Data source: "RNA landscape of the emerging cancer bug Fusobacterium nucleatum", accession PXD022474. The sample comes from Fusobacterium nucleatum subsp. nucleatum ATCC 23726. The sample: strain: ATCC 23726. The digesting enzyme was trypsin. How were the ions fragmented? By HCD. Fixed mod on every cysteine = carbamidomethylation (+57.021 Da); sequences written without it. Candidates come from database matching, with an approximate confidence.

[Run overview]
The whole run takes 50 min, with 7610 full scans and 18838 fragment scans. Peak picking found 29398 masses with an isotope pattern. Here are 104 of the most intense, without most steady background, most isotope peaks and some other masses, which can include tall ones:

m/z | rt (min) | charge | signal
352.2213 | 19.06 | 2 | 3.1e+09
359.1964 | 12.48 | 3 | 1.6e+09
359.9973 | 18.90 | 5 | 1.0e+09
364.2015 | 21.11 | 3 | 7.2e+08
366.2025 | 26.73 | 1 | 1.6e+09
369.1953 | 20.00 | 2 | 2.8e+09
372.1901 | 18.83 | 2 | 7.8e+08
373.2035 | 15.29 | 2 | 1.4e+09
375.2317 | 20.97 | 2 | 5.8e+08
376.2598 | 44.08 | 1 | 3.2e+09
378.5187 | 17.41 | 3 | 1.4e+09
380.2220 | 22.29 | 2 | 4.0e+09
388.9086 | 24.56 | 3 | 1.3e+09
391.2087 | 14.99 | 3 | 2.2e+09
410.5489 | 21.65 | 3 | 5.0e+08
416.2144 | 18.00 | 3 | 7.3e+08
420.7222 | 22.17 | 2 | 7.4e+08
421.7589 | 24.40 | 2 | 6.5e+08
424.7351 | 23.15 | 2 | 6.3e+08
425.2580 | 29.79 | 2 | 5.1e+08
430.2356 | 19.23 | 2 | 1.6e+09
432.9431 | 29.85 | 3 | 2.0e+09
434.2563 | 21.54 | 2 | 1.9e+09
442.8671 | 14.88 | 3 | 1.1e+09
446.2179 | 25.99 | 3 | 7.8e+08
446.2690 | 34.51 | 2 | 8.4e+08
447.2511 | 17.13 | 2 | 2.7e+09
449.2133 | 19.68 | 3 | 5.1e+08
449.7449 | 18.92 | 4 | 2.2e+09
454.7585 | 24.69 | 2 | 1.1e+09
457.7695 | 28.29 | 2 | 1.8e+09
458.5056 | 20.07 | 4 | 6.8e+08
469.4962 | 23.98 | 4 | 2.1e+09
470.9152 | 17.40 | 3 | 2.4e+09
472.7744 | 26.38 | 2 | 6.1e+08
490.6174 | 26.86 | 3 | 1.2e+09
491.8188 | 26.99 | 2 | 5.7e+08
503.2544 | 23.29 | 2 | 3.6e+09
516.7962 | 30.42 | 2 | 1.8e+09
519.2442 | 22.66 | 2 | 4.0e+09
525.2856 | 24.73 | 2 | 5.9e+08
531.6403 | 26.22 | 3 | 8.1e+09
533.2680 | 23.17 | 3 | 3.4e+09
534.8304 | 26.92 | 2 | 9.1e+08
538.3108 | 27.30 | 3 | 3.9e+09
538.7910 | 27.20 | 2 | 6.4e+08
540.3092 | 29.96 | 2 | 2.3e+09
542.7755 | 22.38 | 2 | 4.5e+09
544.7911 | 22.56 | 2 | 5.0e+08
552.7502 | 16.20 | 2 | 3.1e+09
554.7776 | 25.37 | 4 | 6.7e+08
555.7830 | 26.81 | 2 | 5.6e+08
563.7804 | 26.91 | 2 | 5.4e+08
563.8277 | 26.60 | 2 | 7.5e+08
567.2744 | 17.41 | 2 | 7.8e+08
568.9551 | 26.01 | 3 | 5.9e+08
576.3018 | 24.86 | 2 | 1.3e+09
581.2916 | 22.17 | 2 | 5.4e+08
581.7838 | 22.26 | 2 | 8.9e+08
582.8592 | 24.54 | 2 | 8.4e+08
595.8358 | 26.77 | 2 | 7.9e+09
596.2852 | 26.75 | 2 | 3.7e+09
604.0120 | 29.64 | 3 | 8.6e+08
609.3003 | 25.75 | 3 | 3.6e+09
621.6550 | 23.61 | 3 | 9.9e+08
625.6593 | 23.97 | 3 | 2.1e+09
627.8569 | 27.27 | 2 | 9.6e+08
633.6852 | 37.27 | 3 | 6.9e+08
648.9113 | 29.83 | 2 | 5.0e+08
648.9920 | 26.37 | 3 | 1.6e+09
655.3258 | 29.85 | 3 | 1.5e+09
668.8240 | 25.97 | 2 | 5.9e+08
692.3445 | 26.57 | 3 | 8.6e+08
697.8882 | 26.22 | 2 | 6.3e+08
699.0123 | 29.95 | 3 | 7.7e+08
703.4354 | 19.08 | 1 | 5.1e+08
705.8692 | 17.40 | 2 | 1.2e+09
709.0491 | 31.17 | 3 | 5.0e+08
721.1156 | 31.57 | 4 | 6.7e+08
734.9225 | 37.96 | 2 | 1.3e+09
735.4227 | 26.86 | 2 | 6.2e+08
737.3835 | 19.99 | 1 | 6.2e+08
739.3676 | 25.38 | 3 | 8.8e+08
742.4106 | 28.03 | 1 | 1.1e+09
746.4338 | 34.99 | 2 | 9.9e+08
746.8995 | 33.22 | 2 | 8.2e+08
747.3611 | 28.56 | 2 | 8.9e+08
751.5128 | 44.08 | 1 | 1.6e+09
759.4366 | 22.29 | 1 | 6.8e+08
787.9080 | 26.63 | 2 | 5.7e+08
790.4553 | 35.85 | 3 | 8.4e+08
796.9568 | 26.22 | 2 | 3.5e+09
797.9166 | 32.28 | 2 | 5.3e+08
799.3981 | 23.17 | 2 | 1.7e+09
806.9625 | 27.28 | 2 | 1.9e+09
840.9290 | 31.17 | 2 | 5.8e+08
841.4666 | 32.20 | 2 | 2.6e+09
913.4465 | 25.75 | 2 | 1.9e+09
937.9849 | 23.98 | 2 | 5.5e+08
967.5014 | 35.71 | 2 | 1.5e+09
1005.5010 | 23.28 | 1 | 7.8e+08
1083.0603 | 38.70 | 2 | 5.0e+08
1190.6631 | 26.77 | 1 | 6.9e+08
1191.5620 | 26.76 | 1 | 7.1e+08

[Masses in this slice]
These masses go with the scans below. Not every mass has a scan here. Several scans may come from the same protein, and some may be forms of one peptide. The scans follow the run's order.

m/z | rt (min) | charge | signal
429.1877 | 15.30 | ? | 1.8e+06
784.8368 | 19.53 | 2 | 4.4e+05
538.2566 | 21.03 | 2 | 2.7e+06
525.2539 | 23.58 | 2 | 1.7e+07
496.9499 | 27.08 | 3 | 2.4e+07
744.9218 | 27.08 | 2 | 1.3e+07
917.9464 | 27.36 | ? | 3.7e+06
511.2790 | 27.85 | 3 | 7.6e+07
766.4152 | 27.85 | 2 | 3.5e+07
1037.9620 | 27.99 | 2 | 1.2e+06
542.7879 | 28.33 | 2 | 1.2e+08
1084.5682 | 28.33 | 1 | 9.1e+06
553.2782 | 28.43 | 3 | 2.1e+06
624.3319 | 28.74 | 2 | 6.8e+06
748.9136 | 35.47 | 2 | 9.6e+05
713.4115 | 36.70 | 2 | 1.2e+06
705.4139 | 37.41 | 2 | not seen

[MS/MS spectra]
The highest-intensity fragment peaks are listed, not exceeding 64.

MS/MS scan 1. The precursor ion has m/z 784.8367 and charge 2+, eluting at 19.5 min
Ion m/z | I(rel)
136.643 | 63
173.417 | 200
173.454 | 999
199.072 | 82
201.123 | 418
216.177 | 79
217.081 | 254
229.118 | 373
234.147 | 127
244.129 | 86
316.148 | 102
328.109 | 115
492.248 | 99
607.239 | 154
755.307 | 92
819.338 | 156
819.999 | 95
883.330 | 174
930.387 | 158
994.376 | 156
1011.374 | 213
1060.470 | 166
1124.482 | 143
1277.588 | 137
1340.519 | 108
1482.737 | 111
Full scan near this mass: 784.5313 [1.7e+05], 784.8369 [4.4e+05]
Possible peptides:
1) VESELQEM(+15.99)DEESK: confident, 99%
Peak labels:
ion	m/z
y2	234.15
y7	883.33
y8	1011.37
y9	1124.48
b2	229.12
b3	316.15
y7-CH4SO	819.34
y8-NH3	994.38
y9-CH4SO	1060.47
a2	201.12

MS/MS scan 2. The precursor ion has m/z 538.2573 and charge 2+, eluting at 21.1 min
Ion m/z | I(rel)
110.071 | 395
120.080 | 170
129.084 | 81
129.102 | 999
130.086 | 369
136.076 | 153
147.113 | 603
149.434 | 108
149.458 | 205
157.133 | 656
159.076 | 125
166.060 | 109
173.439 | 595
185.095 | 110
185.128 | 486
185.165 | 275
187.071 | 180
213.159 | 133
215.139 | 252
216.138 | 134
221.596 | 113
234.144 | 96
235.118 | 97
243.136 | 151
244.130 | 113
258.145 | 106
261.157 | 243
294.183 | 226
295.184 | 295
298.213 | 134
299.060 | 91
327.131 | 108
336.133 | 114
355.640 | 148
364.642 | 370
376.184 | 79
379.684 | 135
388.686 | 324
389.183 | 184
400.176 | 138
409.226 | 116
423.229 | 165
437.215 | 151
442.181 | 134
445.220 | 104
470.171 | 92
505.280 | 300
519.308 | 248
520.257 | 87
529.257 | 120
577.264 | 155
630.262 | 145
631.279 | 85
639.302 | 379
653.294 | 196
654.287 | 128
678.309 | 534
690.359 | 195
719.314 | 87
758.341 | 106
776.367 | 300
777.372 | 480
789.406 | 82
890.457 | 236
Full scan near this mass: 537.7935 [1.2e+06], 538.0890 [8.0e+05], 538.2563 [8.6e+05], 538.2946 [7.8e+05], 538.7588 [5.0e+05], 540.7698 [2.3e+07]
Possible peptides:
1) GEIHTDFEK: confident, 98%
Peak labels:
ion	m/z
y1	147.11
y3	423.23
y5	639.30
y6	776.37
y6^2+	388.69
y7^2+	445.22
b2	187.07
b4	437.22
b6	653.29
y1-H2O	129.10
y1-NH3	130.09
y2-H2O	258.15
y6-H2O	758.34
y6-H2O^2+	379.68
b5-H2O	520.26
a2	159.08
prec-H2O^2+	529.26
H immonium	110.07
F immonium	120.08

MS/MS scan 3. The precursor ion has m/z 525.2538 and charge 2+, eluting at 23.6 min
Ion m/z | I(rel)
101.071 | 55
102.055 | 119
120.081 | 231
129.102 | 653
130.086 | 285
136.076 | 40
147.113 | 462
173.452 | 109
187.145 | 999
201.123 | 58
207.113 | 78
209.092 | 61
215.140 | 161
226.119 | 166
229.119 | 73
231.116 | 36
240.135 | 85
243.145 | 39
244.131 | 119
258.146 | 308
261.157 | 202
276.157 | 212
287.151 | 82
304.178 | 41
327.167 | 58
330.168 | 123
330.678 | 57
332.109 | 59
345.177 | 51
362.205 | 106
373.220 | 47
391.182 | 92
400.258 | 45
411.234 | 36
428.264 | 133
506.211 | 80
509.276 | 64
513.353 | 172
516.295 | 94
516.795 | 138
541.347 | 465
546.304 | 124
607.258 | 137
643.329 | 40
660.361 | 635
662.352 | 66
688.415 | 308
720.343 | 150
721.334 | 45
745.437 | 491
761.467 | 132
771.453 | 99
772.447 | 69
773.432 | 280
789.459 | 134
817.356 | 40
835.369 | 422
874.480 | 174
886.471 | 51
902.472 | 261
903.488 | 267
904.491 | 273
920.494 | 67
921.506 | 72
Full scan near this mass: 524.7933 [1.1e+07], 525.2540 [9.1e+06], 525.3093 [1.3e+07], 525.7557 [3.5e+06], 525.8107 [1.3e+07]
Possible peptides:
1) TLDLTDDEK: confident, 99%
Peak labels:
ion	m/z
y1	147.11
y2	276.16
y3	391.18
y4	506.21
y5	607.26
y6	720.34
y7	835.37
b2	215.14
b3	330.17
y1-H2O	129.10
y1-NH3	130.09
y2-H2O	258.15
y7-H2O	817.36
a2	187.15
int(TDD)	332.11
E immonium	102.06

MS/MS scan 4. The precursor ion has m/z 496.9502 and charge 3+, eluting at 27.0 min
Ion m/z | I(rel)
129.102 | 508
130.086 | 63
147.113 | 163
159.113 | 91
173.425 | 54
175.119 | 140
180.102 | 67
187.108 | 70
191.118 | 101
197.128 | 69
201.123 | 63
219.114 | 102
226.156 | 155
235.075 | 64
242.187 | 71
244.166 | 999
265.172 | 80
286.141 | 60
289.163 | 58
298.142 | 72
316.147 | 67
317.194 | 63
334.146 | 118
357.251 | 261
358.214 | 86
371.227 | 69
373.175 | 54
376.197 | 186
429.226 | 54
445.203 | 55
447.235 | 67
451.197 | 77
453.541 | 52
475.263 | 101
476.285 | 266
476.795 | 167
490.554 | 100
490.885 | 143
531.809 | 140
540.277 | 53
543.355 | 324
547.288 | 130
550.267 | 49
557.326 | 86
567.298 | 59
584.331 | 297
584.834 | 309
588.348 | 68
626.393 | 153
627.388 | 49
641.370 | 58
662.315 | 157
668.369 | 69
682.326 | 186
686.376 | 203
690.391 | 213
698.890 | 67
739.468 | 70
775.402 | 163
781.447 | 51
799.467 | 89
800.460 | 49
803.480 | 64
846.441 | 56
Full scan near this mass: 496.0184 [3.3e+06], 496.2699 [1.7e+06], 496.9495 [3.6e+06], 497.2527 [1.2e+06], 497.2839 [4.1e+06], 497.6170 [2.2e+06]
Possible peptides:
1) IKESVELM(+15.99)SVLPK: confident, 99%
Peak labels:
ion	m/z
y1	147.11
y2	244.17
y3	357.25
y5	543.36
y6	690.39
y7	803.48
b2	242.19
b3	371.23
b5	557.33
b6	686.38
b7	799.47
y1-H2O	129.10
y1-NH3	130.09
y2-H2O	226.16
y6-CH4SO	626.39
b6-H2O	668.37
b7-H2O	781.45
int(M(+15.99)SV)	334.15

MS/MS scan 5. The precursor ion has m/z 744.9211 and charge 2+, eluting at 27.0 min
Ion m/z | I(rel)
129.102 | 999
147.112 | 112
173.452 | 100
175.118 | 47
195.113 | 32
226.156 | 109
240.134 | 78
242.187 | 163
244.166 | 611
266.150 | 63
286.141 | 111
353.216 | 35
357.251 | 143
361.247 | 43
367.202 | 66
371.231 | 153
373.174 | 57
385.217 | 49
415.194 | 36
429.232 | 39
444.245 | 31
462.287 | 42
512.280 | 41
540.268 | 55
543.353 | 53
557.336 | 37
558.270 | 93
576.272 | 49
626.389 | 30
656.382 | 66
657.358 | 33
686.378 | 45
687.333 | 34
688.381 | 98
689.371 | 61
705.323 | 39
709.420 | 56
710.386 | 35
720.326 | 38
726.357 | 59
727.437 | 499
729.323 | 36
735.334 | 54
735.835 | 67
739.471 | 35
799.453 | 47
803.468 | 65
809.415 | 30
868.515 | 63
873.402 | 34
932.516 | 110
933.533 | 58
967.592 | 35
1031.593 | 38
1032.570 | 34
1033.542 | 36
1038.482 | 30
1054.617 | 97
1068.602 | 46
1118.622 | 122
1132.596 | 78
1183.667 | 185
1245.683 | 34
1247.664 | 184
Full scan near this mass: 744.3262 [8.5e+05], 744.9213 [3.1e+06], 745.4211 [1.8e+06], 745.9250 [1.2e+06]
The same neutral mass as scan 4, in a different charge state and at about the same time. Shared peaks include scan 4's b5, b6, b7, y1, y2, y3, y5 and y7.
Possible peptides:
1) IKESVELM(+15.99)SVLPK: confident, 99%
Peak labels:
ion	m/z
y1	147.11
y2	244.17
y3	357.25
y5	543.35
y7	803.47
y8	932.52
y9	1031.59
y10	1118.62
y11	1247.66
y12^2+	688.38
b2	242.19
b3	371.23
b5	557.34
b6	686.38
b7	799.45
b9	1033.54
b10	1132.60
b11	1245.68
y1-H2O	129.10
y2-H2O	226.16
y6-CH4SO	626.39
y7-CH4SO	739.47
y8-CH4SO	868.52
y9-CH4SO	967.59
y10-CH4SO	1054.62
y11-CH4SO	1183.67
y12-CH4SO^2+	656.38
b3-H2O	353.22
b10-CH4SO	1068.60
int(KESV)	444.25

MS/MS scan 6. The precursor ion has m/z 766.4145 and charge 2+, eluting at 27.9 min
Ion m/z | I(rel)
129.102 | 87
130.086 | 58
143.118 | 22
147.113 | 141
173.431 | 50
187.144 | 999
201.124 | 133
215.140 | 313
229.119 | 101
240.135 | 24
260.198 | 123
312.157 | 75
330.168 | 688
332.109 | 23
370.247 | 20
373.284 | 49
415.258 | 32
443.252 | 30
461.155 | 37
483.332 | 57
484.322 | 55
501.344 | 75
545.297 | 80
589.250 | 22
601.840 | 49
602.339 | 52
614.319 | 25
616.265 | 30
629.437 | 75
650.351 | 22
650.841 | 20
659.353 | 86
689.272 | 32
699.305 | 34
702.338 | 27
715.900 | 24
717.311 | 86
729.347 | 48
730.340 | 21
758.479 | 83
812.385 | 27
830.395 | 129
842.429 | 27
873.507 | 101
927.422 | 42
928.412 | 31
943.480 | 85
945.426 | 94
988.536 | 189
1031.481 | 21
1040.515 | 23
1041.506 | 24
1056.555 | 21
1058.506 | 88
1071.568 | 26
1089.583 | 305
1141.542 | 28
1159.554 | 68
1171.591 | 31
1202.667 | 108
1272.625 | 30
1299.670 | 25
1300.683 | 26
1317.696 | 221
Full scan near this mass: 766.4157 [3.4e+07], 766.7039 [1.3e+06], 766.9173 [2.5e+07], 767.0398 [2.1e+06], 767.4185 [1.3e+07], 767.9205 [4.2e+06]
Relative to scan 3, the neutral mass is about 482.32 Da heavier. Recurring here: that scan's b2, b3 and y1. Shifted by that mass: that scan's y2 to 758.48 (y6 here), y3 to 873.51 (y7 here), y4 to 988.54 (y8 here), y5 to 1089.58 (y9 here), y6 to 1202.67 (y10 here).
Possible peptides:
1) TLDLTDDEKQILK: confident, 99%
Peak labels:
ion	m/z
y1	147.11
y2	260.20
y3	373.28
y4	501.34
y5	629.44
y6	758.48
y7	873.51
y8	988.54
y9	1089.58
y9^2+	545.30
y10	1202.67
y10^2+	601.84
y11	1317.70
y11^2+	659.35
y12^2+	715.90
b2	215.14
b3	330.17
b4	443.25
b10	1159.55
b11	1272.63
y1-H2O	129.10
y1-NH3	130.09
y4-H2O	483.33
y9-H2O	1071.57
y11-NH3	1300.68
y11-H2O^2+	650.35
y11-NH3^2+	650.84
b3-H2O	312.16
b10-H2O	1141.54
a2	187.14
a4	415.26
int(LD-CO)	201.12
int(LD)	229.12
int(TDD)	332.11
int(KQI)	370.25
int(TDDE)	461.16
y10^2+ isotope	602.34

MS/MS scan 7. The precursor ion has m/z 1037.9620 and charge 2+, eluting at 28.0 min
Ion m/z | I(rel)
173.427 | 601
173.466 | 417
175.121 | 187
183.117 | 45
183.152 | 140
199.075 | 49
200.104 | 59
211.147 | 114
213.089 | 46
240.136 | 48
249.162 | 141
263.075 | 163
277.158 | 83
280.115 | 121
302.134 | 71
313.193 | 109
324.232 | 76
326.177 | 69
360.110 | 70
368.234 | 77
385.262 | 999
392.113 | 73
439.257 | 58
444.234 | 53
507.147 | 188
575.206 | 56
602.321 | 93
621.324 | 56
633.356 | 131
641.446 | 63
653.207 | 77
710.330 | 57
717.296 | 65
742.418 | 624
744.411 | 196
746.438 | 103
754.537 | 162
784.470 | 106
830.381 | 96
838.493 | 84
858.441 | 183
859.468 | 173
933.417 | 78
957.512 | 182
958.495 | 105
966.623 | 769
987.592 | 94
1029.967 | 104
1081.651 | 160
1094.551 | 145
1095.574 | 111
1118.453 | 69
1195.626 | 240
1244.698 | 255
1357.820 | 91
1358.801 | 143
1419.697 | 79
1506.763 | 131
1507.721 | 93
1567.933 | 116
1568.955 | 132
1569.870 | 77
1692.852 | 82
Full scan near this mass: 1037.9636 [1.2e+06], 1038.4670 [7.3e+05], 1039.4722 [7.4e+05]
Possible peptides:
1) CFDDDNITHVDGSVDPLR: fairly confident, 90%
Peak labels:
ion	m/z
y1	175.12
y3	385.26
y8	858.44
y9	957.51
y11	1195.63
y3-NH3	368.23
a2	280.12
int(DPL)	326.18

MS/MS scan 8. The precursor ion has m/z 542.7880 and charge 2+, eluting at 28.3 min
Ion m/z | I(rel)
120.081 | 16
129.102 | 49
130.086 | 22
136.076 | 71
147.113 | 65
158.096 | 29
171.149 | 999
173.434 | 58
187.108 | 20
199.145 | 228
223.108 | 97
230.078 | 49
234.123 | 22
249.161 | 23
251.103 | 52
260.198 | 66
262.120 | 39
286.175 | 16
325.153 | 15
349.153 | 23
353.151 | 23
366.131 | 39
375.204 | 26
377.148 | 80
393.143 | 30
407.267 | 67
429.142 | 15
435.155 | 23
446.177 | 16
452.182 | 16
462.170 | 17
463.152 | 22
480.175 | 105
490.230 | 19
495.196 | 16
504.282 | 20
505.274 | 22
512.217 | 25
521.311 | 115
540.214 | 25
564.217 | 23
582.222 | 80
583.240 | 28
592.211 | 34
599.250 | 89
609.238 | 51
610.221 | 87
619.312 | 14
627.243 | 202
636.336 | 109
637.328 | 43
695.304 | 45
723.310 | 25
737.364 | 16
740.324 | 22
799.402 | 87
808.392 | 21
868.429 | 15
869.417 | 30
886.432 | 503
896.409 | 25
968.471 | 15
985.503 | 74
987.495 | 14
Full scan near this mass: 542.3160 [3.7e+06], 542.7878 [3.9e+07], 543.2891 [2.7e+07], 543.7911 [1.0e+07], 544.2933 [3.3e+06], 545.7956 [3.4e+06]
Possible peptides:
1) VVSYDNFIK: confident, 99%
Peak labels:
ion	m/z
y1	147.11
y2	260.20
y3	407.27
y4	521.31
y5	636.34
y6	799.40
y7	886.43
y8	985.50
b2	199.15
b3	286.18
y1-H2O	129.10
y1-NH3	130.09
y4-NH3	504.28
y5-NH3	619.31
y7-H2O	868.43
y8-NH3	968.47
a2	171.15
int(VS)	187.11
int(SY-CO)	223.11
int(DN)	230.08
int(NF-CO)	234.12
int(SY)	251.10
int(NF)	262.12
int(SYD)	366.13
int(NFI)	375.20
int(DNF)	377.15
int(YDN)	393.14
int(SYDN)	480.18
int(DNFI)	490.23
int(YDNF)	540.21
F immonium	120.08
Y immonium	136.08

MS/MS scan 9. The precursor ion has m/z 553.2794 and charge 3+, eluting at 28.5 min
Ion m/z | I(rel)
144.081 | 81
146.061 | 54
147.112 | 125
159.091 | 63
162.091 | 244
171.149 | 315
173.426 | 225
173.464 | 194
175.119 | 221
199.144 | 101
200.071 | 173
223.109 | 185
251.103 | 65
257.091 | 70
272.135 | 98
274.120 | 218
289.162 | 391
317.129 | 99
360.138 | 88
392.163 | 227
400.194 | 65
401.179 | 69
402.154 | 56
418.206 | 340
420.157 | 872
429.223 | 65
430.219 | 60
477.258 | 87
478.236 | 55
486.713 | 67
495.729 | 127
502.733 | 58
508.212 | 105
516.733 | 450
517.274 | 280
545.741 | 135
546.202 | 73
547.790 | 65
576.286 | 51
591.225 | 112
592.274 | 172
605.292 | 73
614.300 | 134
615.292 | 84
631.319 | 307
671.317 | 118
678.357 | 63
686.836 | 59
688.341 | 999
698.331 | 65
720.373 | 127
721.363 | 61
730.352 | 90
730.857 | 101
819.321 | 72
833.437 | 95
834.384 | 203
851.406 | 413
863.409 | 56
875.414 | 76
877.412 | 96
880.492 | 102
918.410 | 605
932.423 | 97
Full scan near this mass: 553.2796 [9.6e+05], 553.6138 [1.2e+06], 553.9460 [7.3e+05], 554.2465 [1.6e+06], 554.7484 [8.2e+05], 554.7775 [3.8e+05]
Against scan 8, the neutral mass is about 573.25 Da heavier. Shared peaks include scan 8's b2 and y1. Moved by the same mass: that scan's y2 to 833.44 (y7 here).
Possible peptides:
1) VVSYDNFIKN(+0.98)SGWK: leaning, 70%
Peak labels:
ion	m/z
y1	147.11
y5	592.27
y6	720.37
y7	833.44
y9^2+	547.79
y10^2+	605.29
y11^2+	686.84
y12^2+	730.35
b2	199.14
a2	171.15
W immonium	159.09
y12^2+ isotope	730.86

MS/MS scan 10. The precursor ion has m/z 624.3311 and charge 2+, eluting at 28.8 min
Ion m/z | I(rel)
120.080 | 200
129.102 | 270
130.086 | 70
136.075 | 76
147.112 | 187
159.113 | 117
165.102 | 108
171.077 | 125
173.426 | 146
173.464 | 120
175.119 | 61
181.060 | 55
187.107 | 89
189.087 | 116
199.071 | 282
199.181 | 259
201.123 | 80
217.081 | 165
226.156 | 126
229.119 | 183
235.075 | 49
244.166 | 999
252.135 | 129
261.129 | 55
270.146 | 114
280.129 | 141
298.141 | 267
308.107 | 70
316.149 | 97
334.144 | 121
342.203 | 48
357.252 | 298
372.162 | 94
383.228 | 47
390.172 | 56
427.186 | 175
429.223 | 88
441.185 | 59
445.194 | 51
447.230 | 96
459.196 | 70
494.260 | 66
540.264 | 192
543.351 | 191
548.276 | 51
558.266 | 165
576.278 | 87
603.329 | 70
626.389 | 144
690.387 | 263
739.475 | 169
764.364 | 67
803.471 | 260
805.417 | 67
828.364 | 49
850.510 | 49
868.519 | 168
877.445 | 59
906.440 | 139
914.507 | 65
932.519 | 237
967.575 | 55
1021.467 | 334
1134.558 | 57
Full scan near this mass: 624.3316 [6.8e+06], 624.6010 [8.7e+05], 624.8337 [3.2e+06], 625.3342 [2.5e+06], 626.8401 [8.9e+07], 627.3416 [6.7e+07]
Relative to scan 5, the neutral mass is about 241.18 Da lighter. Recurring here: scan 5's y1, y2, y3, y5, y7 and y8. Shifted by that mass: that scan's b5 to 316.15 (b3 here), b6 to 445.19 (b4 here).
Possible peptides:
1) ESVELM(+15.99)SVLPK: confident, 99%
Peak labels:
ion	m/z
y1	147.11
y2	244.17
y3	357.25
y5	543.35
y6	690.39
y7	803.47
y8	932.52
b2	217.08
b3	316.15
b4	445.19
y1-H2O	129.10
y1-NH3	130.09
y2-H2O	226.16
y6-CH4SO	626.39
y7-CH4SO	739.48
y8-CH4SO	868.52
y8-H2O	914.51
b2-H2O	199.07
b3-H2O	298.14
b4-H2O	427.19
b5-H2O	540.26
a2	189.09
int(SV-CO)	159.11
int(SV)	187.11
int(VE-CO)	201.12
int(VE)	229.12
int(M(+15.99)S)	235.08
int(LM(+15.99))	261.13
int(M(+15.99)SV)	334.14
int(VEL)	342.20
int(ELM(+15.99)-H2O)	372.16
int(ELM(+15.99))	390.17
int(LM(+15.99)SV)	447.23

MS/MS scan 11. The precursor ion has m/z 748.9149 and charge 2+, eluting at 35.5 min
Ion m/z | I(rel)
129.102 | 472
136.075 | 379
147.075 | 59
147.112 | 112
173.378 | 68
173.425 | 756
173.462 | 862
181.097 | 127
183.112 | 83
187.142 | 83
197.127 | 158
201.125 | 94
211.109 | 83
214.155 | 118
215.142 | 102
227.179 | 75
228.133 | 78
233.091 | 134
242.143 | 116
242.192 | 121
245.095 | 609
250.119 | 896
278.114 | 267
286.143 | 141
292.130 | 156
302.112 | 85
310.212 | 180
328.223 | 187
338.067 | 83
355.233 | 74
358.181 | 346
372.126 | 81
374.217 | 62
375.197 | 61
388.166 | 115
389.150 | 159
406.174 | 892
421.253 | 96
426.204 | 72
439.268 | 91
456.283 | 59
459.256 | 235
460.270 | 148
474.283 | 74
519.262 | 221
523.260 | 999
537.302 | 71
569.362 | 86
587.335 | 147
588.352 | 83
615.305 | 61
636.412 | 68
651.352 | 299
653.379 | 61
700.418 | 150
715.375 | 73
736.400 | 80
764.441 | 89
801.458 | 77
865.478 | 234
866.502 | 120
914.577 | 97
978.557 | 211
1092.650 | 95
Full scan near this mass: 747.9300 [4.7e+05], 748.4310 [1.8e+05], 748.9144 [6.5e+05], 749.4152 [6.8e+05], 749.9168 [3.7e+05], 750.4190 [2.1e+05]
Possible peptides:
1) NYQLLTLKPM(+15.99)IF: confident, 98%
Peak labels:
ion	m/z
y3	426.20
y4	523.26
y5	651.35
y6	764.44
y7	865.48
y8	978.56
b2	278.11
b3	406.17
b4	519.26
y8-CH4SO	914.58
b3-H2O	388.17
b3-NH3	389.15
b5-NH3	615.31
b6-H2O	715.38
a2	250.12
int(LLT-H2O)	310.21
int(LLT)	328.22
int(QLL)	355.23
int(PM(+15.99)I)	358.18
int(QLLT)	456.28
Y immonium	136.08

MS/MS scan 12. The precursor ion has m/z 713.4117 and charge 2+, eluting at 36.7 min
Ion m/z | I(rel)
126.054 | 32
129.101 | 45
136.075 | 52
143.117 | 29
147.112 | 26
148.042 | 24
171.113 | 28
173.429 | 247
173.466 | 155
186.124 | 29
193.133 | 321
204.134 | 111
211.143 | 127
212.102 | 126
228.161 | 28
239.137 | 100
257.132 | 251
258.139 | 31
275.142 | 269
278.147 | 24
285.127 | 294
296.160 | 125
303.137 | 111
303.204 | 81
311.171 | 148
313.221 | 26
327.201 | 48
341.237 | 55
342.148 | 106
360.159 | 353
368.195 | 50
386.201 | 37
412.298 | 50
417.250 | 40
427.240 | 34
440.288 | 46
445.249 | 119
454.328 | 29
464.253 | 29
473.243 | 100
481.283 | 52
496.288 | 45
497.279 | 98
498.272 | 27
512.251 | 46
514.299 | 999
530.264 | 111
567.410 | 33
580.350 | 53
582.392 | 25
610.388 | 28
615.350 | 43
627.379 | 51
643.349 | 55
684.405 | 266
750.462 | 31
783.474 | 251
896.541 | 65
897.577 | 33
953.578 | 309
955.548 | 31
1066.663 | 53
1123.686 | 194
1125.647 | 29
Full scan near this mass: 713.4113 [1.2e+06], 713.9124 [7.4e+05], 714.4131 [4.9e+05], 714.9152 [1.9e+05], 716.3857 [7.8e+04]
Possible peptides:
1) (+42.01)-M(+15.99)IGIGIVGLPNVGK: confident, 99%
Peak labels:
ion	m/z
y1	147.11
y2	204.13
y3	303.20
y4	417.25
y5	514.30
y6	627.38
y7	684.41
y8	783.47
y10	953.58
y11	1066.66
y12	1123.69
b2	303.14
b3	360.16
b4	473.24
b5	530.26
b6	643.35
y1-H2O	129.10
y2-H2O	186.12
y5-NH3	497.28
b2-CH4SO	239.14
b2-H2O	285.13
b3-CH4SO	296.16
b3-H2O	342.15
b5-H2O	512.25
a2	275.14
a4	445.25
a6	615.35
int(IG-CO)	143.12
int(IG)	171.11
int(LP)	211.14
int(PN)	212.10
int(PNV)	311.17
int(GIVG)	327.20
int(PNVG)	368.20

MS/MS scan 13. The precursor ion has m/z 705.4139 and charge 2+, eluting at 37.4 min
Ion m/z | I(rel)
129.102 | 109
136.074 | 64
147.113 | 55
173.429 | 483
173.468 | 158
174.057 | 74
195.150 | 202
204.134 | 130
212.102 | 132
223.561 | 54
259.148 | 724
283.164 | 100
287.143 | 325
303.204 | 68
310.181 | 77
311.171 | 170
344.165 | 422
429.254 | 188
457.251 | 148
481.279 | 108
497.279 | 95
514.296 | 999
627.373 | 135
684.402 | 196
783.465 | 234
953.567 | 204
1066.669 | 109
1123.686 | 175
Against scan 12, this peptide measures about 16.00 Da lighter. Shared peaks include scan 12's y3, y5, y6, y7, y8, y10, y11 and y12. Shifted by that mass: scan 12's b2 to 287.14, b3 to 344.17, b4 to 457.25.
Possible peptides:
1) (+42.01)-MIGIGIVGLPNVGK: confident, 99%
Peak labels:
ion	m/z
y1	147.11
y2	204.13
y3	303.20
y5	514.30
y6	627.37
y7	684.40
y8	783.47
y10	953.57
y11	1066.67
y12	1123.69
b1	174.06
b2	287.14
b3	344.17
b4	457.25
y1-H2O	129.10
y5-NH3	497.28
a2	259.15
a4	429.25
int(PN)	212.10
int(PNV)	311.17

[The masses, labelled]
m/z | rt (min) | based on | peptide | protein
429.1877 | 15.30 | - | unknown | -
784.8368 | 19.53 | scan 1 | VESELQEM(+15.99)DEESK | ychF
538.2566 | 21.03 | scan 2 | GEIHTDFEK | ychF
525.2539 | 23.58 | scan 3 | TLDLTDDEK | ychF
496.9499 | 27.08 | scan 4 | IKESVELM(+15.99)SVLPK | ychF
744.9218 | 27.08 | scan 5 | IKESVELM(+15.99)SVLPK | ychF
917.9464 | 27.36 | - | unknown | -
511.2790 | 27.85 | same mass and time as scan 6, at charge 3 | TLDLTDDEKQILK | ychF
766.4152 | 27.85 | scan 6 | TLDLTDDEKQILK | ychF
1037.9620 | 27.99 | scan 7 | CFDDDNITHVDGSVDPLR | ychF
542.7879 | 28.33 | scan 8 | VVSYDNFIK | ychF
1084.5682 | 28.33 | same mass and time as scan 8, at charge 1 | VVSYDNFIK | ychF
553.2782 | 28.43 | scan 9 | VVSYDNFIKN(+0.98)SGWK (uncertain) | ychF, if the peptide is right
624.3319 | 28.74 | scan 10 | ESVELM(+15.99)SVLPK | ychF
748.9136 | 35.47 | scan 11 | NYQLLTLKPM(+15.99)IF | ychF
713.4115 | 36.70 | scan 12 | (+42.01)-M(+15.99)IGIGIVGLPNVGK | ychF
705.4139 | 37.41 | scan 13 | (+42.01)-MIGIGIVGLPNVGK | ychF

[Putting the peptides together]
- Scans 1, 2, 3, 4, 5, 6, 7, 8, 10, 11, 12 and 13: 10 peptides of Ribosome-binding ATPase YchF (ychF, D5RB30). These scans cover residues 1-14, 106-123, 155-167, 180-204, 241-253, 307-315 and 322-330 of its 364 residues. Scan 9 may belong here too.